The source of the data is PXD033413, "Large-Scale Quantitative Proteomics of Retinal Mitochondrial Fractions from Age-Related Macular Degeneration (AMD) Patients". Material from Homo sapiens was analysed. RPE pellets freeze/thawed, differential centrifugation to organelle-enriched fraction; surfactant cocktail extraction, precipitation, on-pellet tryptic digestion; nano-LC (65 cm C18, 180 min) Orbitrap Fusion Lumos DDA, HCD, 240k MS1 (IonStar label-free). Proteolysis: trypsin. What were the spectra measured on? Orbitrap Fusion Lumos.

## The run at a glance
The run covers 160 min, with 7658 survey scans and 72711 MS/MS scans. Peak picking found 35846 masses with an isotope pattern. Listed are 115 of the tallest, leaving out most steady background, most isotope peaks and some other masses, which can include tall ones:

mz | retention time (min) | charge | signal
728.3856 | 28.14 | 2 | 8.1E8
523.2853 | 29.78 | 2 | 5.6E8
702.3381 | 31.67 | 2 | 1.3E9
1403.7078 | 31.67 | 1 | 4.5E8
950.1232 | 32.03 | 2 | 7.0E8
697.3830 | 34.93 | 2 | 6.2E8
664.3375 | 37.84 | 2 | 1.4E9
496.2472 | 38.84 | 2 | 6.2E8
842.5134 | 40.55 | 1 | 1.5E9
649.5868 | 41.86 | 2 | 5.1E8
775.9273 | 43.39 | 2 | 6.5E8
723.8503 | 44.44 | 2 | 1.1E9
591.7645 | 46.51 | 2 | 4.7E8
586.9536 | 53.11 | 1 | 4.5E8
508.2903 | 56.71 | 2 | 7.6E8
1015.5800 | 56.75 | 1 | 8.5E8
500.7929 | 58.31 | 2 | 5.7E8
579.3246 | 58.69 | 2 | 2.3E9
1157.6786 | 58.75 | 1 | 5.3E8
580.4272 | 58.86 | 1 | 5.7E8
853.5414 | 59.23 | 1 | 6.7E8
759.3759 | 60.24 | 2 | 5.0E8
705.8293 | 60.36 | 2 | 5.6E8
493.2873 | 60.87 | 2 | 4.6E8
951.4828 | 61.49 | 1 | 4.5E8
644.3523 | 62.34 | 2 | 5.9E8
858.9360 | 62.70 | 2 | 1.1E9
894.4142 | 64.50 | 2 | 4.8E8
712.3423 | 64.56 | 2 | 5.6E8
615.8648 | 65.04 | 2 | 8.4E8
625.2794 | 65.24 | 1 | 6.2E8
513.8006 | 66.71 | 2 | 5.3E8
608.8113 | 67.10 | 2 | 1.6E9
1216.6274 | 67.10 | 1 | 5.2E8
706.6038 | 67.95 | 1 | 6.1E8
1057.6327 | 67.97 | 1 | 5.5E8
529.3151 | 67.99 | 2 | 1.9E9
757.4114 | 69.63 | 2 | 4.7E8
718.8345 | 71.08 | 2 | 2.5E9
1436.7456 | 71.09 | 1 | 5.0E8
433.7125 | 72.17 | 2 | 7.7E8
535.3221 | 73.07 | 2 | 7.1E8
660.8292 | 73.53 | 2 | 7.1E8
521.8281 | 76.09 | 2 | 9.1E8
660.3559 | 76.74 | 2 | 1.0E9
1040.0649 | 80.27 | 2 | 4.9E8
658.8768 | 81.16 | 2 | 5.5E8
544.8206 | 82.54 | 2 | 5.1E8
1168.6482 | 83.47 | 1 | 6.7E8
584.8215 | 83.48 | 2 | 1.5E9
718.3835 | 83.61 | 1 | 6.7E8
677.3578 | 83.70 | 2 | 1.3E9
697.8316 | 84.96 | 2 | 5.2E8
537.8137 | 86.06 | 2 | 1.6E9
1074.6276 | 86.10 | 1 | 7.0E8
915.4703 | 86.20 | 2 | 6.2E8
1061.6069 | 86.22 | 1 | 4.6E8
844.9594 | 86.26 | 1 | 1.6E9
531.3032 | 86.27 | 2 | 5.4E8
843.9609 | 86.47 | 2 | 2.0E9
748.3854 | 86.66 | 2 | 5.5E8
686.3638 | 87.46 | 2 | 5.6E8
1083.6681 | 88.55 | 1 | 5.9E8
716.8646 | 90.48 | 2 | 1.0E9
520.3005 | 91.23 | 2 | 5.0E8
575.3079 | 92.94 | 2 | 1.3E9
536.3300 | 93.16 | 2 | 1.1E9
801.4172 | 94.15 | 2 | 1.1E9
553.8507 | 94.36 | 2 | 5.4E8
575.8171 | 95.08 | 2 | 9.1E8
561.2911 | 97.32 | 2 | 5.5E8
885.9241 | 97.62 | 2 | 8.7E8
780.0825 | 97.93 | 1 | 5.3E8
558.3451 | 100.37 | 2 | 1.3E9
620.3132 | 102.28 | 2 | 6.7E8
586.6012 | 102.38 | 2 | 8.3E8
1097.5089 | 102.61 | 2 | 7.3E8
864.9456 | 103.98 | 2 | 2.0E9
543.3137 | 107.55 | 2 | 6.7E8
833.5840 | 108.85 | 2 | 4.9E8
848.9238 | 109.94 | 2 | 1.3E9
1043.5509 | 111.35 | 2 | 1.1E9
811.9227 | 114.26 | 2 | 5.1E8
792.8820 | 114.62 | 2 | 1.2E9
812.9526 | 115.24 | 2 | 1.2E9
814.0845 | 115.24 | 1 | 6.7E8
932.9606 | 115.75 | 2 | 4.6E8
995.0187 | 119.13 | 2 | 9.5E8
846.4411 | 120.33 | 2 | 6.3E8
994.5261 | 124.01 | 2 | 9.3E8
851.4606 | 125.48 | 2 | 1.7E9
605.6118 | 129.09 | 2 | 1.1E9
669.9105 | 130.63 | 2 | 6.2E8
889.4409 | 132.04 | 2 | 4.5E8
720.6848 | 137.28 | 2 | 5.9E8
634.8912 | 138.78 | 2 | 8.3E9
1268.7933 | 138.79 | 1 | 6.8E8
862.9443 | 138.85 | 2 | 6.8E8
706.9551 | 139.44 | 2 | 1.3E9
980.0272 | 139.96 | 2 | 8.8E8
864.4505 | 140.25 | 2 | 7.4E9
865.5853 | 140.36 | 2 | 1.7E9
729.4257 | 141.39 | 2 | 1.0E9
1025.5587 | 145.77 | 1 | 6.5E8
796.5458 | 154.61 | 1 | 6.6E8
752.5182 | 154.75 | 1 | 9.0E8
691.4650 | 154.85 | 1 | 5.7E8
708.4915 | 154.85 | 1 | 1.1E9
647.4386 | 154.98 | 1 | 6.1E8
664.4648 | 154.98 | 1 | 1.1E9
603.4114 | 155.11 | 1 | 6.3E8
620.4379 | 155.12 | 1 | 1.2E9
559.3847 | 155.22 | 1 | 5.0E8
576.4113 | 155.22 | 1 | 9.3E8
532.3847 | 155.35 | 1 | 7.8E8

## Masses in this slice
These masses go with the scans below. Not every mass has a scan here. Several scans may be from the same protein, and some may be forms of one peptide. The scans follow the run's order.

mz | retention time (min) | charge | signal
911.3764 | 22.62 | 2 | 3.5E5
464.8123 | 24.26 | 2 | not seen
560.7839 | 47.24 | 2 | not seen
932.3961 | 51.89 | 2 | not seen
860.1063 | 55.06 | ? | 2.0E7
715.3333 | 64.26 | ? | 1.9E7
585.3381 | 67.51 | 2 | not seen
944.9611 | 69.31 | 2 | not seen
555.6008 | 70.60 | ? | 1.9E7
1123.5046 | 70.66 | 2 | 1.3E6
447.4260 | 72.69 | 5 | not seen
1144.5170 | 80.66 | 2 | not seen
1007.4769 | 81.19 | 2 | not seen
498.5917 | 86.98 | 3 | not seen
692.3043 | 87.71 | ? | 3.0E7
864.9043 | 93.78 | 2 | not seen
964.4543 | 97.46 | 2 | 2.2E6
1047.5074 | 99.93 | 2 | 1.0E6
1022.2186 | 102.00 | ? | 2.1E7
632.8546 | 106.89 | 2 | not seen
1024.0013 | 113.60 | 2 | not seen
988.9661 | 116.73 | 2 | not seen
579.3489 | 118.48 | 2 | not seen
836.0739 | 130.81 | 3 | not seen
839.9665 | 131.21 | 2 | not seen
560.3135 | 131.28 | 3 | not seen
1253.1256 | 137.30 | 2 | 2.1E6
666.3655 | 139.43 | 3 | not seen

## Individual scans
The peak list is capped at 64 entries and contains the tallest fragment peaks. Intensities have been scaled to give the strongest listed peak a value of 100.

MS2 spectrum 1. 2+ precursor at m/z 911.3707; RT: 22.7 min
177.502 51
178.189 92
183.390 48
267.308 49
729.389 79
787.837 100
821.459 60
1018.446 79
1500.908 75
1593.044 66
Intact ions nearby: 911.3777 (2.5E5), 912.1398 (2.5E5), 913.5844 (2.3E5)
Interpreted peaks:
| m/z | ion |
|---|---|
| 729.389 | y_7 |
| 787.837 | y_15++ |
| 1018.446 | y_9 |
Proposed sequence: SC[Carbamidomethyl]PEGDASEC[Carbamidomethyl]PQATNAK [weak]

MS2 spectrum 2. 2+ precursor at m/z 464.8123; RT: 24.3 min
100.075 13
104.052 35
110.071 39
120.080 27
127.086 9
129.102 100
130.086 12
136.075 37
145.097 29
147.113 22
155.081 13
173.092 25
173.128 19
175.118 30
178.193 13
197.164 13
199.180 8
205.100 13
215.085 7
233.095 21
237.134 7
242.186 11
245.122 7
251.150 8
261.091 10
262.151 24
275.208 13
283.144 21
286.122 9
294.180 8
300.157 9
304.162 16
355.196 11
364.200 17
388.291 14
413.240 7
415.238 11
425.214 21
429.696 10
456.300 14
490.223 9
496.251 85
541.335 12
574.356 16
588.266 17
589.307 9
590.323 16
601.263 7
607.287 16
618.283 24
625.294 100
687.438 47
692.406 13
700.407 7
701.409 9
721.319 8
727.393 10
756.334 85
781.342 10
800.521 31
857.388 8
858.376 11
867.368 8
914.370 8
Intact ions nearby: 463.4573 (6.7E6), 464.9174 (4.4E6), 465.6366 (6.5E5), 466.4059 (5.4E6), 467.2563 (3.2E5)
Interpreted peaks:
| m/z | ion |
|---|---|
| 129.102 | y_1-H2O |
| 130.086 | y_1-NH3 |
| 147.113 | y_1 |
| 242.186 | b_2 |
| 275.208 | y_2 |
| 388.291 | y_3 |
| 456.300 | precursor-NH3++ |
| 541.335 | b_5 |
| 574.356 | y_5 |
| 687.438 | y_6 |
| 800.521 | y_7 |
Proposed sequence: KLLADLKK [weak]; else KIIADIKK [very weak]
The I/L forms fit the peaks equally well.

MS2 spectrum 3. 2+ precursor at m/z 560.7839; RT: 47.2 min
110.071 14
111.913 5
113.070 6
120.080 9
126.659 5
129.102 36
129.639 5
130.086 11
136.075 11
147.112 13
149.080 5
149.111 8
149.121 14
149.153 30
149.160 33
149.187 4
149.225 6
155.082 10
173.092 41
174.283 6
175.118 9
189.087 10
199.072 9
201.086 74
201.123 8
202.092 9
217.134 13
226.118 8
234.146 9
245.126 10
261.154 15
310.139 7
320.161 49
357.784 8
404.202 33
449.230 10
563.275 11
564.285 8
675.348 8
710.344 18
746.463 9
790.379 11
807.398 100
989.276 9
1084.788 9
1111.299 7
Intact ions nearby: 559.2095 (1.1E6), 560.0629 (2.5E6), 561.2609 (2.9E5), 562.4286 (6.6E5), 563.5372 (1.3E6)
Interpreted peaks:
| m/z | ion |
|---|---|
| 120.080 | Imm-F |
| 129.102 | y_1-H2O |
| 130.086 | y_1-NH3 |
| 147.112 | y_1 |
| 173.092 | a_2 |
| 189.087 | int(ST) |
| 201.086 | b_2 |
| 202.092 | b_2 13C |
| 217.134 | int(PF-CO) |
| 245.126 | int(PF) |
| 261.154 | y_2 |
| 404.202 | y_7++ |
| 449.230 | y_4 |
| 563.275 | y_5 |
| 710.344 | y_6 |
| 807.398 | y_7 |
Proposed sequence: AEIPFNSTNK [very strong]

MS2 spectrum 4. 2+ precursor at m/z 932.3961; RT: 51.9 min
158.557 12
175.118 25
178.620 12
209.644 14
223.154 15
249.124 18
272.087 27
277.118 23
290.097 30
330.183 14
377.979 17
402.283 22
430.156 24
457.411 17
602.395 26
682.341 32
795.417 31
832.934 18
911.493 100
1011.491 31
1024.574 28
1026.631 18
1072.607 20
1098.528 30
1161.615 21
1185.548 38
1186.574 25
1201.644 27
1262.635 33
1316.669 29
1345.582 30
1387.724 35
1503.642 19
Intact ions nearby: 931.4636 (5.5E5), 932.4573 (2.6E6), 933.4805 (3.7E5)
Interpreted peaks:
| m/z | ion |
|---|---|
| 272.087 | b_3-H2O |
| 290.097 | b_3 |
| 430.156 | b_5-H2O |
| 682.341 | y_6 |
| 795.417 | y_7 |
| 1011.491 | y_9 |
| 1098.528 | y_10 |
| 1185.548 | y_11 |
| 1345.582 | y_12 |
| 1503.642 | y_14 |
Proposed sequence: SSDASAC[Carbamidomethyl]SSSEISDSFVK [strong]

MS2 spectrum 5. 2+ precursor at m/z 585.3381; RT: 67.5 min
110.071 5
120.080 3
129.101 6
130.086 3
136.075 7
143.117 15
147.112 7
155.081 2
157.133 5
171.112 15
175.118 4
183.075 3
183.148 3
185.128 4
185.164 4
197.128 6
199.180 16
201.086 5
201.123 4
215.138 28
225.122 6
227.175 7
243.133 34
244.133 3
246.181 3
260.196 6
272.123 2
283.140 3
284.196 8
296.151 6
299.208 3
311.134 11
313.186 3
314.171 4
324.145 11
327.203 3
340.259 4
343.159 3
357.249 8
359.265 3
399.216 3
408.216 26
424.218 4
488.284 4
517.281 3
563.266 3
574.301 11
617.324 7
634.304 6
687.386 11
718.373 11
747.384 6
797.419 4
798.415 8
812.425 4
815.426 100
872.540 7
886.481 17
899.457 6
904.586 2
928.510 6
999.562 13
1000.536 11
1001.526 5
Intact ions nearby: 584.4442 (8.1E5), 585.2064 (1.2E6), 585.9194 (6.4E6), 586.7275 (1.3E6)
Interpreted peaks:
| m/z | ion |
|---|---|
| 129.101 | y_1-H2O |
| 130.086 | y_1-NH3 |
| 143.117 | a_2 |
| 147.112 | y_1 |
| 171.112 | b_2 |
| 260.196 | y_2 |
| 284.196 | b_3 |
| 313.186 | int(LAQ) |
| 357.249 | y_3 |
| 517.281 | y_4 |
| 574.301 | y_5 |
| 687.386 | y_6 |
| 798.415 | y_7-NH3 |
| 886.481 | y_8 |
| 999.562 | y_9 |
Proposed sequence: AVLAQLGC[Carbamidomethyl]PIK [very strong]
Probable second peptide in the scan: ELIPTEEALR, 2+, precursor 585.82. Ions: y_1 175.118, b_2 243.133, y_4 488.284, y_5 617.324, y_6 718.373, y_7 815.426, y_8 928.510

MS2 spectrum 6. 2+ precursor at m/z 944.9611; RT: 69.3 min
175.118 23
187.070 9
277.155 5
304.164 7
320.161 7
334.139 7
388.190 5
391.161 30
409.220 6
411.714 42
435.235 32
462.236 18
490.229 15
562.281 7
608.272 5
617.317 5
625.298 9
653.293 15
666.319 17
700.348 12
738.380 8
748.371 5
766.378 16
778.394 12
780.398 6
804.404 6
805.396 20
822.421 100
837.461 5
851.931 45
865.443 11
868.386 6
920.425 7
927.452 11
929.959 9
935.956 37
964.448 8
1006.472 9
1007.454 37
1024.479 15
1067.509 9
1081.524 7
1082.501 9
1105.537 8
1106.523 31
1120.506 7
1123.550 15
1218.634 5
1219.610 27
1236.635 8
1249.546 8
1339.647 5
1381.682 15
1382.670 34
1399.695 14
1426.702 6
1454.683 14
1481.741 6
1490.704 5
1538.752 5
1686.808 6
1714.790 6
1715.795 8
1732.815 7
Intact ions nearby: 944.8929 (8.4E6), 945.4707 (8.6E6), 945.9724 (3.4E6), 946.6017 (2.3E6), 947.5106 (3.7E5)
Interpreted peaks:
| m/z | ion |
|---|---|
| 175.118 | y_1 |
| 187.070 | b_2 |
| 277.155 | int(YL) |
| 304.164 | int(FGV) |
| 320.161 | int(GVY) |
| 334.139 | b_3 |
| 388.190 | int(GSSR) |
| 391.161 | b_4 |
| 435.235 | y_3 |
| 462.236 | a_5 |
| 490.229 | b_5 |
| 562.281 | y_10++ |
| 625.298 | a_6 |
| 653.293 | b_6 |
| 700.348 | y_12++ |
| 738.380 | a_7 |
| 748.371 | b_7-H2O |
| 766.378 | b_7 |
| 778.394 | y_14++ |
| 804.404 | y_7-H2O |
| 805.396 | y_7-NH3 |
| 822.421 | y_7 |
| 851.931 | y_15++ |
| 865.443 | b_8 |
| 920.425 | y_8-NH3 |
| 935.956 | precursor-H2O++ |
| 1006.472 | y_9-H2O |
| 1007.454 | y_9-NH3 |
| 1024.479 | y_9 |
| 1067.509 | b_10 |
| 1105.537 | y_10-H2O |
| 1106.523 | b_11-H2O |
| 1123.550 | y_10 |
| 1218.634 | y_11-H2O |
| 1219.610 | y_11-NH3 |
| 1236.635 | y_11 |
| 1381.682 | y_12-H2O |
| 1382.670 | y_12-NH3 |
| 1399.695 | y_12 |
| 1426.702 | a_14 |
| 1454.683 | b_14 |
| 1481.741 | y_13-NH3 |
| 1538.752 | y_14-NH3 |
| 1686.808 | a_16 |
| 1714.790 | b_16 |
| 1715.795 | b_16 13C |
Proposed sequence: GEFGVYLVSDGSSRPYR [very strong]

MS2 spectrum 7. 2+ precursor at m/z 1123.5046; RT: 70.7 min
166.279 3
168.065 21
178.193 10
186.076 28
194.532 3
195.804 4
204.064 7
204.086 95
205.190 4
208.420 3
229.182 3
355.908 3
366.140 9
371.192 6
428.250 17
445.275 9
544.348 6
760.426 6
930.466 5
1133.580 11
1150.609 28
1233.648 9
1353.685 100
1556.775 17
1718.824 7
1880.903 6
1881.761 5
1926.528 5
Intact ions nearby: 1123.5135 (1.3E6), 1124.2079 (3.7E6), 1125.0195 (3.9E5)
Interpreted peaks:
| m/z | ion |
|---|---|
| 168.065 | oxonium HexNAc-2H2O |
| 186.076 | oxonium HexNAc-H2O |
| 204.086 | oxonium HexNAc |
| 366.140 | oxonium HexHexNAc |
| 428.250 | y_4-NH3 |
| 445.275 | y_4 |
| 544.348 | y_5 |
| 760.426 | y_7 |
| 930.466 | b_8-NH3 |
| 1150.609 | Y0 |
| 1353.685 | Y1 |
| 1556.775 | Y2 |
| 1718.824 | Y3 |
| 1880.903 | Y4 |
Proposed sequence: YN[Glycan:HexNAc3Hex3]LSEVLQGK [strong]

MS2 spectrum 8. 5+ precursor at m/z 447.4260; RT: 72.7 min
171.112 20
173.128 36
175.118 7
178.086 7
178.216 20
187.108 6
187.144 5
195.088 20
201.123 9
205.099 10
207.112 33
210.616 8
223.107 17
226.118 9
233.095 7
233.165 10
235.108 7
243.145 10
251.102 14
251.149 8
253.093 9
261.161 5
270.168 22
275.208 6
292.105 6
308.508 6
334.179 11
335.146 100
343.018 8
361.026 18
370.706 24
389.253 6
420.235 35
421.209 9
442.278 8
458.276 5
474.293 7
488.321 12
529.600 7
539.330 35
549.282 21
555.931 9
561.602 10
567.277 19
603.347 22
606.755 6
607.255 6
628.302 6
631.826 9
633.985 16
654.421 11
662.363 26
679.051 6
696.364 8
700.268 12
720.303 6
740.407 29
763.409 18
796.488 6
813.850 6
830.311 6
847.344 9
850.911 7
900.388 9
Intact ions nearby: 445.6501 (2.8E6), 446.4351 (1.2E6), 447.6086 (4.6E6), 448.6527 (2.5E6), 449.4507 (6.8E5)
Interpreted peaks:
| m/z | ion |
|---|---|
| 171.112 | b_2 |
| 275.208 | y_2 |
| 334.179 | b_3 |
| 370.706 | y_6++ |
| 389.253 | y_3 |
| 421.209 | b_4 |
| 488.321 | y_4 |
| 549.282 | y_9-H2O++ |
| 567.277 | y_14+++ |
| 603.347 | y_5 |
| 631.826 | y_10++ |
| 633.985 | y_16+++ |
| 696.364 | y_11++ |
| 740.407 | y_6 |
Proposed sequence: VAYSLNGHEFDFIHDVNKK [very strong]

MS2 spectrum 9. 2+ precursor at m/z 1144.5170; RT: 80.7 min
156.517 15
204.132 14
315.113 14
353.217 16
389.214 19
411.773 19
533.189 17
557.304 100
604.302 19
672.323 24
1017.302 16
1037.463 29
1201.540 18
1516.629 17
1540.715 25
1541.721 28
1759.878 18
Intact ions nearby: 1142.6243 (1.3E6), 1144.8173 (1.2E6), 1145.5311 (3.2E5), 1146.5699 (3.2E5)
Interpreted peaks:
| m/z | ion |
|---|---|
| 204.132 | y_2 |
| 389.214 | y_4 |
| 557.304 | y_6 |
| 672.323 | y_7 |
| 1201.540 | y_11 |
| 1540.715 | y_14 |
| 1541.721 | y_14 13C |
Proposed sequence: SKPGC[Carbamidomethyl]SMPEIWDVEDPANAGK [strong]

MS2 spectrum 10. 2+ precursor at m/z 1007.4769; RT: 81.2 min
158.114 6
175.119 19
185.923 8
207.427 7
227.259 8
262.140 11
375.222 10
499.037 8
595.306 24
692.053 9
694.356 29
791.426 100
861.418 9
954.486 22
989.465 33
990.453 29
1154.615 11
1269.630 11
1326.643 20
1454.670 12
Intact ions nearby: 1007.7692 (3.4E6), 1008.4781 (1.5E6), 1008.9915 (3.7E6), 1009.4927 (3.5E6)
Interpreted peaks:
| m/z | ion |
|---|---|
| 262.140 | y_2 |
| 375.222 | y_3 |
| 595.306 | y_5 |
| 791.426 | y_7 |
| 954.486 | y_8 |
| 1154.615 | y_10 |
| 1269.630 | y_11 |
| 1326.643 | y_12 |
Proposed sequence: SDRGSGQGDSLYPVGYLDK [strong]

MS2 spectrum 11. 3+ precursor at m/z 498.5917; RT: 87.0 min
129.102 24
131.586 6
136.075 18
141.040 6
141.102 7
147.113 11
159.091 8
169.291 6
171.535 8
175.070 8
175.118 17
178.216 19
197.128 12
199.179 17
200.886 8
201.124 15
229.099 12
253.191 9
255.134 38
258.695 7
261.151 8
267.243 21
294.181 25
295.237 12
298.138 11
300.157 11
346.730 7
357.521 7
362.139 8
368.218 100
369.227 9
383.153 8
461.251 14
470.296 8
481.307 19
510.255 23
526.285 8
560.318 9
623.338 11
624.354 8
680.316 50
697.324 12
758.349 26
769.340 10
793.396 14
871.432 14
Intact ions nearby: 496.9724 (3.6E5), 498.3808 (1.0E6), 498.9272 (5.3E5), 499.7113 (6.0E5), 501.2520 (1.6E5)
Interpreted peaks:
| m/z | ion |
|---|---|
| 129.102 | y_1-H2O |
| 147.113 | y_1 |
| 294.181 | y_2 |
| 510.255 | y_4 |
| 623.338 | y_5 |
| 758.349 | b_7 |
| 871.432 | b_8 |
Proposed sequence: LFAHSSDLLSEFK [strong]

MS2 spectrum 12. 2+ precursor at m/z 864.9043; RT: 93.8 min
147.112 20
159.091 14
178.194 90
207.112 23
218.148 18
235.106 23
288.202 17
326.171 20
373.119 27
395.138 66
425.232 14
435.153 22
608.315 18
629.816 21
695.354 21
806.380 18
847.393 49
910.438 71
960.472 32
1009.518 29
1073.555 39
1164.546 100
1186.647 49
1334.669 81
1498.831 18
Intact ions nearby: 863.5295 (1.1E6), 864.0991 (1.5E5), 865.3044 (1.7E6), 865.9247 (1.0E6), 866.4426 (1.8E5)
Interpreted peaks:
| m/z | ion |
|---|---|
| 147.112 | y_1 |
| 159.091 | Imm-W |
| 207.112 | a_2 |
| 218.148 | y_2 |
| 235.106 | b_2 |
| 326.171 | int(PDL) |
| 373.119 | int(C[Carbamidomethyl]PD) |
| 395.138 | b_3 |
| 608.315 | y_5 |
| 695.354 | y_6 |
| 806.380 | y_7-NH3 |
| 910.438 | y_8 |
| 1009.518 | y_9 |
| 1334.669 | y_12 |
Proposed sequence: YAC[Carbamidomethyl]PDLVSQSGFWAK [very strong]

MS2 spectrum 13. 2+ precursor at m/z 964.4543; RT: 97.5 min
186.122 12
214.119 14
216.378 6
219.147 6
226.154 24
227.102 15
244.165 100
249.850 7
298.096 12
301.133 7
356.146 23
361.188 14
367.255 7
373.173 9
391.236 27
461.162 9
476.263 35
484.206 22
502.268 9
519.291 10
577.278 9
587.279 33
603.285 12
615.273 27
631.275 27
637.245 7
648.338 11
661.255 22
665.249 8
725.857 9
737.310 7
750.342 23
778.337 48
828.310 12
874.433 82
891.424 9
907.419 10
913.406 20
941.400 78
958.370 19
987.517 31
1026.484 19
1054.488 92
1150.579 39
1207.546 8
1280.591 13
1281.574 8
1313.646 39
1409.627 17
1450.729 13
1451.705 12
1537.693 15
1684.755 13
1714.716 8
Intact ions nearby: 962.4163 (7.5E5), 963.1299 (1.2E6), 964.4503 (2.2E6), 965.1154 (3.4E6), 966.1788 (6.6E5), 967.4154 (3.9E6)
Interpreted peaks:
| m/z | ion |
|---|---|
| 226.154 | y_2-H2O |
| 227.102 | int(PE) |
| 244.165 | y_2 |
| 298.096 | int(C[Carbamidomethyl]H) |
| 301.133 | int(HY) |
| 356.146 | int(PEE) |
| 391.236 | y_3 |
| 461.162 | int(C[Carbamidomethyl]HY) |
| 484.206 | int(PEEQ) |
| 502.268 | y_4-NH3 |
| 519.291 | y_4 |
| 577.278 | int(HYYL) |
| 587.279 | a_5 |
| 615.273 | b_5 |
| 631.275 | int(PEEQF) |
| 648.338 | y_5 |
| 725.857 | y_11++ |
| 750.342 | a_6 |
| 778.337 | b_6 |
| 874.433 | y_7 |
| 913.406 | a_7 |
| 941.400 | b_7 |
| 987.517 | y_8 |
| 1026.484 | a_8 |
| 1054.488 | b_8 |
| 1150.579 | y_9 |
| 1280.591 | b_10 |
| 1313.646 | y_10 |
| 1409.627 | b_11 |
| 1537.693 | b_12 |
| 1684.755 | b_13 |
Proposed sequence: LGFC[Carbamidomethyl]HYYLPEEQFPK [very strong]

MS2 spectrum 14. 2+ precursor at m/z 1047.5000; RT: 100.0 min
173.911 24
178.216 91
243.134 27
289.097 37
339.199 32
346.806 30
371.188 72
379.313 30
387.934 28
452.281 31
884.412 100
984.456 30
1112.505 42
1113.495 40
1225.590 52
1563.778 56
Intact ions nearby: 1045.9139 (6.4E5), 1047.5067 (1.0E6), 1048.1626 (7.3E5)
Interpreted peaks:
| m/z | ion |
|---|---|
| 243.134 | b_2 |
| 289.097 | int(QC[Carbamidomethyl]) |
| 371.188 | b_3 |
| 884.412 | y_7 |
| 1112.505 | y_9 |
| 1225.590 | y_10 |
| 1563.778 | y_13 |
Proposed sequence: LEQC[Carbamidomethyl]PLQLNNPFNEYSK [strong]

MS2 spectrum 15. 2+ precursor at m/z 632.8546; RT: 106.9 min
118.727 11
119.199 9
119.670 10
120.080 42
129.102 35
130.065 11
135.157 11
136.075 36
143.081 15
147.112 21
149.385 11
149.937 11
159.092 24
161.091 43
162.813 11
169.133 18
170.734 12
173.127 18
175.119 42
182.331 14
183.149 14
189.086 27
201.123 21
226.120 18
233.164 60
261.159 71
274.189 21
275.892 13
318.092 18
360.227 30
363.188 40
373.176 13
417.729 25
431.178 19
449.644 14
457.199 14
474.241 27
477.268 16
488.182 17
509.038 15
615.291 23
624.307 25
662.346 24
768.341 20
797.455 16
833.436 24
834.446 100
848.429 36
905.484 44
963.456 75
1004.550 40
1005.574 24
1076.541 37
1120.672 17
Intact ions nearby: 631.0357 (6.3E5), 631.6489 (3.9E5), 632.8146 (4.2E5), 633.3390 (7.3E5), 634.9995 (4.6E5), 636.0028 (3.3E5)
Interpreted peaks:
| m/z | ion |
|---|---|
| 120.080 | Imm-F |
| 175.119 | y_1 |
| 233.164 | a_2 |
| 261.159 | b_2 |
| 360.227 | b_3 |
| 417.729 | y_7++ |
| 624.307 | y_5 |
| 834.446 | y_7 |
| 905.484 | y_8 |
| 1004.550 | y_9 |
Proposed sequence: FLVAPLTFSNR [very strong]
Probable second peptide in the scan: TSLDWWITDK, 2+, precursor 632.81. Ions: y_1 147.112, b_2 189.086, y_3 363.188, y_5 662.346, y_6 848.429, y_7 963.456, y_8 1076.541

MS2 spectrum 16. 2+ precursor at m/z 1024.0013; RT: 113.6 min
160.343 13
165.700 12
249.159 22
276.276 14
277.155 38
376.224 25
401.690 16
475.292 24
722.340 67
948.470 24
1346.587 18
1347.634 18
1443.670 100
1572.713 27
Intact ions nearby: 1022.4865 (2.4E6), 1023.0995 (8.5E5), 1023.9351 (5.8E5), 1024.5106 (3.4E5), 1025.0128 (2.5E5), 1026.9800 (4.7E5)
Interpreted peaks:
| m/z | ion |
|---|---|
| 249.159 | a_2 |
| 277.155 | b_2 |
| 376.224 | b_3 |
| 475.292 | b_4 |
| 722.340 | y_13++ |
| 948.470 | y_8 |
| 1443.670 | y_13 |
| 1572.713 | y_14 |
Proposed sequence: YLVVEPPEGDGALC[Carbamidomethyl]LVC[Carbamidomethyl]R [strong]

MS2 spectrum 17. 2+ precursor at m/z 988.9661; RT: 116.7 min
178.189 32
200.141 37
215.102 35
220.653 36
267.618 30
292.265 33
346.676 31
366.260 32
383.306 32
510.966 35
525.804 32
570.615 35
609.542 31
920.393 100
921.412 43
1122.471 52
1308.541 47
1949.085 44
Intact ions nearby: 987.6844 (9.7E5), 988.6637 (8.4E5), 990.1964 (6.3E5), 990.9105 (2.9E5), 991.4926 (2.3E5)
Interpreted peaks:
| m/z | ion |
|---|---|
| 200.141 | a_2 |
| 920.393 | y_8 |
| 1122.471 | y_10 |
| 1308.541 | y_11 |
Proposed sequence: QVVDILWSDPMAQEGC[Carbamidomethyl]K with an M+1 precursor [weak]

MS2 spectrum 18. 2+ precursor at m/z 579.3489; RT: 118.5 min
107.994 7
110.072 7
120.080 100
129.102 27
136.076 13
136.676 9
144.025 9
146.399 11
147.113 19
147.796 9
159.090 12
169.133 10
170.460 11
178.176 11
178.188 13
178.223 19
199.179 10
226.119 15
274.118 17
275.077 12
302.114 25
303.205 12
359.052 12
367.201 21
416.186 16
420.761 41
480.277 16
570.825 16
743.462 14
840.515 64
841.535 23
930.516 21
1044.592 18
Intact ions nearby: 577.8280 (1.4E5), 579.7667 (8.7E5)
Interpreted peaks:
| m/z | ion |
|---|---|
| 120.080 | Imm-F |
| 129.102 | y_1-H2O |
| 147.113 | y_1 |
| 226.119 | int(PQ) |
| 420.761 | y_7++ |
| 743.462 | y_6 |
| 840.515 | y_7 |
Proposed sequence: LGFPQILLEK [strong]

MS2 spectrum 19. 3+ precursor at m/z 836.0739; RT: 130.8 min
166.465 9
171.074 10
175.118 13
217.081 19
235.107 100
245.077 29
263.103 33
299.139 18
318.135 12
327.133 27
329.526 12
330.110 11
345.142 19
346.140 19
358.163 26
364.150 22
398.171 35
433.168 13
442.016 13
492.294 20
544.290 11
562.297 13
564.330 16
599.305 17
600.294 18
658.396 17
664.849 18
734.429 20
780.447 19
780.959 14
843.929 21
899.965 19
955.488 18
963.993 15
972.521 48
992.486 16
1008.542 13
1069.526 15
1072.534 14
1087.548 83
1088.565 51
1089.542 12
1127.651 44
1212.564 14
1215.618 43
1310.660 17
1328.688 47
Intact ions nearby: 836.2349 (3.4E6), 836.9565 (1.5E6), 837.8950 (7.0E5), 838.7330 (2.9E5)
Interpreted peaks:
| m/z | ion |
|---|---|
| 175.118 | y_1 |
| 217.081 | int(SE) |
| 235.107 | a_2 |
| 245.077 | int(DE) |
| 263.103 | b_2 |
| 345.142 | int(SEQ) |
| 346.140 | b_3-H2O |
| 364.150 | b_3 |
| 433.168 | b_4-H2O |
| 492.294 | y_4 |
| 599.305 | y_10-H2O++ |
| 664.849 | y_11++ |
| 734.429 | y_6 |
| 899.965 | y_15++ |
| 955.488 | y_8-NH3 |
| 963.993 | y_16++ |
| 972.521 | y_8 |
| 1069.526 | y_9-H2O |
| 1087.548 | y_9 |
| 1215.618 | y_10 |
| 1310.660 | y_11-H2O |
| 1328.688 | y_11 |
Proposed sequence: DFTSEQIDEILQN[Deamidated]HTEIVFAR [very strong]

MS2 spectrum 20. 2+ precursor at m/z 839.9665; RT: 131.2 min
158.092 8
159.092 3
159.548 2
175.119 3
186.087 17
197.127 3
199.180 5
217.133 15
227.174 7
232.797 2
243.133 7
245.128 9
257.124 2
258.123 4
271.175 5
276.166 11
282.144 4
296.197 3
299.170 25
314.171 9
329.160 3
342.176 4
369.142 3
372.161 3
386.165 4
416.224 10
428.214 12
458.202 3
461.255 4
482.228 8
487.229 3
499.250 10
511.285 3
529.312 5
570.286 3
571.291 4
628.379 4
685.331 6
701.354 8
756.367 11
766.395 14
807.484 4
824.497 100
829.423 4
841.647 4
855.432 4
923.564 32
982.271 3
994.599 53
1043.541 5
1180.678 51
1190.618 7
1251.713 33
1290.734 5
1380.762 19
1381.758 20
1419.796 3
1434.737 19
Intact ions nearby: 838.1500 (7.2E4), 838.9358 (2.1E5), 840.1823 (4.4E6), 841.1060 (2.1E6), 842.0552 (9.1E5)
Interpreted peaks:
| m/z | ion |
|---|---|
| 158.092 | a_2 |
| 159.092 | Imm-W |
| 175.119 | y_1 |
| 186.087 | b_2 |
| 197.127 | int(VP) |
| 243.133 | int(LE) |
| 258.123 | int(AW) |
| 271.175 | a_3 |
| 282.144 | b_3-NH3 |
| 296.197 | int(VPV) |
| 299.170 | b_3 |
| 314.171 | int(ALE) |
| 329.160 | int(AWA) |
| 342.176 | y_3-NH3 |
| 416.224 | y_4 |
| 428.214 | b_4 |
| 458.202 | int(EAWA) |
| 482.228 | b_5-NH3 |
| 499.250 | b_5 |
| 529.312 | y_5 |
| 628.379 | y_6 |
| 685.331 | b_6 |
| 756.367 | b_7 |
| 824.497 | y_8 |
| 855.432 | b_8 |
| 923.564 | y_9 |
| 994.599 | y_10 |
| 1180.678 | y_11 |
| 1251.713 | y_12 |
| 1380.762 | y_13 |
| 1381.758 | y_13 13C |
Proposed sequence: NALEAWAVPVVLGPSR [very strong]
Probable second peptide in the scan: FPPFFTLQPNVDTR, 2+, precursor 839.93. Ions: b_2 245.128, y_2 276.166, y_6 701.354, y_9 1043.541, y_10 1190.618, y_12 1434.737

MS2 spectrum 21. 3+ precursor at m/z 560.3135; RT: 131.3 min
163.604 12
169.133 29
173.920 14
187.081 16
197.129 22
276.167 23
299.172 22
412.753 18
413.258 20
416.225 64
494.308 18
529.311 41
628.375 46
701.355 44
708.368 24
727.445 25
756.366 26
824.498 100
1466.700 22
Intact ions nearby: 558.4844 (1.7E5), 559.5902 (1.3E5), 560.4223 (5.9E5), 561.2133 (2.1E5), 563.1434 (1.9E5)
The same neutral mass as scan 20, in a different charge state and at about the same time. Shared peaks include scan 20's b_3, b_7, y_4, y_5, y_6 and y_8.
Interpreted peaks:
| m/z | ion |
|---|---|
| 169.133 | int(VP-CO) |
| 197.129 | int(VP) |
| 299.172 | b_3 |
| 412.753 | y_8++ |
| 416.225 | y_4 |
| 529.311 | y_5 |
| 628.375 | y_6 |
| 727.445 | y_7 |
| 756.366 | b_7 |
| 824.498 | y_8 |
Proposed sequence: NALEAWAVPVVLGPSR [strong]

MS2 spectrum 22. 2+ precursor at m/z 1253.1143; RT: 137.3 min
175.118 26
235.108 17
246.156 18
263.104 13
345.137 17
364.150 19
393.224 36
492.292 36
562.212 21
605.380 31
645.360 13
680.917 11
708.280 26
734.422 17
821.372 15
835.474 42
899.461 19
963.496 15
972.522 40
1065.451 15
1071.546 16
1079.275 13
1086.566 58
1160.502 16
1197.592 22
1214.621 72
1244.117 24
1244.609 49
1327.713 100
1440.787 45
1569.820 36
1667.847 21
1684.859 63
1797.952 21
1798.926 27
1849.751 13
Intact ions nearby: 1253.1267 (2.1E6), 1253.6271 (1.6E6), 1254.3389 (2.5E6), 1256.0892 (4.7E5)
Compared with scan 19, the neutral mass is about 0.99 Da lighter. The peaks in common include scan 19's b_2, b_3, y_1, y_4, y_6 and y_8. Moved by the same mass, divided by the ion's charge: that scan's y_9 to 1086.566, y_10 to 1214.621, y_11 to 1327.713, y_15++ to 899.461, y_16++ to 963.496.
Interpreted peaks:
| m/z | ion |
|---|---|
| 175.118 | y_1 |
| 235.108 | a_2 |
| 246.156 | y_2 |
| 263.104 | b_2 |
| 364.150 | b_3 |
| 393.224 | y_3 |
| 492.292 | y_4 |
| 562.212 | b_5-H2O |
| 605.380 | y_5 |
| 708.280 | b_6 |
| 734.422 | y_6 |
| 821.372 | b_7 |
| 835.474 | y_7 |
| 899.461 | y_15++ |
| 963.496 | y_16++ |
| 972.522 | y_8 |
| 1065.451 | b_9 |
| 1071.546 | y_18++ |
| 1086.566 | y_9 |
| 1160.502 | b_10-H2O |
| 1197.592 | y_10-NH3 |
| 1214.621 | y_10 |
| 1244.117 | precursor-H2O++ |
| 1244.609 | precursor-NH3++ |
| 1327.713 | y_11 |
| 1440.787 | y_12 |
| 1569.820 | y_13 |
| 1667.847 | y_14-NH3 |
| 1684.859 | y_14 |
| 1797.952 | y_15 |
Proposed sequence: DFTSEQIDEILQNHTEIVFAR [very strong]

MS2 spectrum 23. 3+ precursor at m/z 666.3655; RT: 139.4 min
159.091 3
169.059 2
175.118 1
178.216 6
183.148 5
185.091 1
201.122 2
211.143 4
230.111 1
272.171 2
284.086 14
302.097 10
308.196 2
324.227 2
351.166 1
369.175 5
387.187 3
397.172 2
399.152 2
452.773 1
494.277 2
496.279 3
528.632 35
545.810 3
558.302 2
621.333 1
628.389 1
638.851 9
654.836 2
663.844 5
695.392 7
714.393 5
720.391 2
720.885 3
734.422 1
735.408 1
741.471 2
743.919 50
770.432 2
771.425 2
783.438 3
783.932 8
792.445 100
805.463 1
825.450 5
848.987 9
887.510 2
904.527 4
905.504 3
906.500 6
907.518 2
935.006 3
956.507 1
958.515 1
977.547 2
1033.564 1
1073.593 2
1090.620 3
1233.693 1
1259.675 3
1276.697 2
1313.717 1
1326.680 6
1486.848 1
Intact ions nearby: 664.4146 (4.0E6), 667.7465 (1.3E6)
Interpreted peaks:
| m/z | ion |
|---|---|
| 175.118 | y_1 |
| 201.122 | b_2 |
| 621.333 | y_5 |
| 654.836 | y_12-H2O++ |
| 663.844 | y_12++ |
| 720.391 | y_13++ |
| 734.422 | y_6 |
| 805.463 | y_7 |
| 825.450 | y_15++ |
| 906.500 | y_8 |
| 977.547 | y_9 |
| 1073.593 | b_10-H2O |
| 1326.680 | y_12 |
Proposed sequence: LSFPLLPDHATALVEAFR [strong]

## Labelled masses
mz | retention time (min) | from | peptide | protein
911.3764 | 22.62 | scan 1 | SC[Carbamidomethyl]PEGDASEC[Carbamidomethyl]PQATNAK (uncertain) | PPEF2, if the peptide is right
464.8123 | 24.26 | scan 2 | KLLADLKK (I or L uncertain) | MIA2 (or a close relative)
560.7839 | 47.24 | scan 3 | AEIPFNSTNK | ATP1A3 (or a close relative)
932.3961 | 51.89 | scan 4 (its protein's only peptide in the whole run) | SSDASAC[Carbamidomethyl]SSSEISDSFVK | PRKACB (rests on one peptide)
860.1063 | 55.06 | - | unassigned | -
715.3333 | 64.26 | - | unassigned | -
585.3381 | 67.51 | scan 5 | AVLAQLGC[Carbamidomethyl]PIK | NLRX1
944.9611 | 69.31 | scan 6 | GEFGVYLVSDGSSRPYR | NDUFS2
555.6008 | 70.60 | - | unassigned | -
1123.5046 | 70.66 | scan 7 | YN[Glycan:HexNAc3Hex3]LSEVLQGK | ASPH (or a close relative)
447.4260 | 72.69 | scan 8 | VAYSLNGHEFDFIHDVNKK | MFGE8
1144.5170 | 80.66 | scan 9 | SKPGC[Carbamidomethyl]SMPEIWDVEDPANAGK | DPY19L1
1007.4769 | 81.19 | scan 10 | SDRGSGQGDSLYPVGYLDK | EMC4
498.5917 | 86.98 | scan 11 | LFAHSSDLLSEFK | PPEF2
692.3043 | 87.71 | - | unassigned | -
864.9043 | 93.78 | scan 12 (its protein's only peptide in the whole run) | YAC[Carbamidomethyl]PDLVSQSGFWAK | NEURL1 (rests on one peptide)
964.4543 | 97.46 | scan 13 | LGFC[Carbamidomethyl]HYYLPEEQFPK | ATP1A3
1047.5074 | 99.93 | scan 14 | LEQC[Carbamidomethyl]PLQLNNPFNEYSK | MAPKAP1
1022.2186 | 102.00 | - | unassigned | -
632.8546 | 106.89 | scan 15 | FLVAPLTFSNR | XYLT1
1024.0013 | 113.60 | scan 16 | YLVVEPPEGDGALC[Carbamidomethyl]LVC[Carbamidomethyl]R | EPM2AIP1
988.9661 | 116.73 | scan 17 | QVVDILWSDPMAQEGC[Carbamidomethyl]K with an M+1 precursor (uncertain) | PPEF2, if the peptide is right
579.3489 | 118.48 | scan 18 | LGFPQILLEK | ARHGAP39
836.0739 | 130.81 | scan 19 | DFTSEQIDEILQN[Deamidated]HTEIVFAR | ATP1A3
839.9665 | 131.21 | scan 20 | NALEAWAVPVVLGPSR | FUT3 (or a close relative)
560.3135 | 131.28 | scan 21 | NALEAWAVPVVLGPSR | FUT3 (or a close relative)
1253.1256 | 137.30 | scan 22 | DFTSEQIDEILQNHTEIVFAR | ATP1A3
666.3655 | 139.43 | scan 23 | LSFPLLPDHATALVEAFR | PPEF2

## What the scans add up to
- Scans 3, 13, 19 and 22: 3 peptides of Sodium/potassium-transporting ATPase subunit alpha-3 (ATP1A3, P13637). These scans cover residues 468-477, 543-557 and 662-682 of its 1013 residues. 1 of the peptides could also come from a close relative.
- Scans 11 and 23: 2 peptides of Serine/threonine-protein phosphatase with EF-hands 2 (PPEF2, O14830). These scans cover residues 119-136 and 566-578 of its 753 residues. Scans 1 and 17 may belong here too.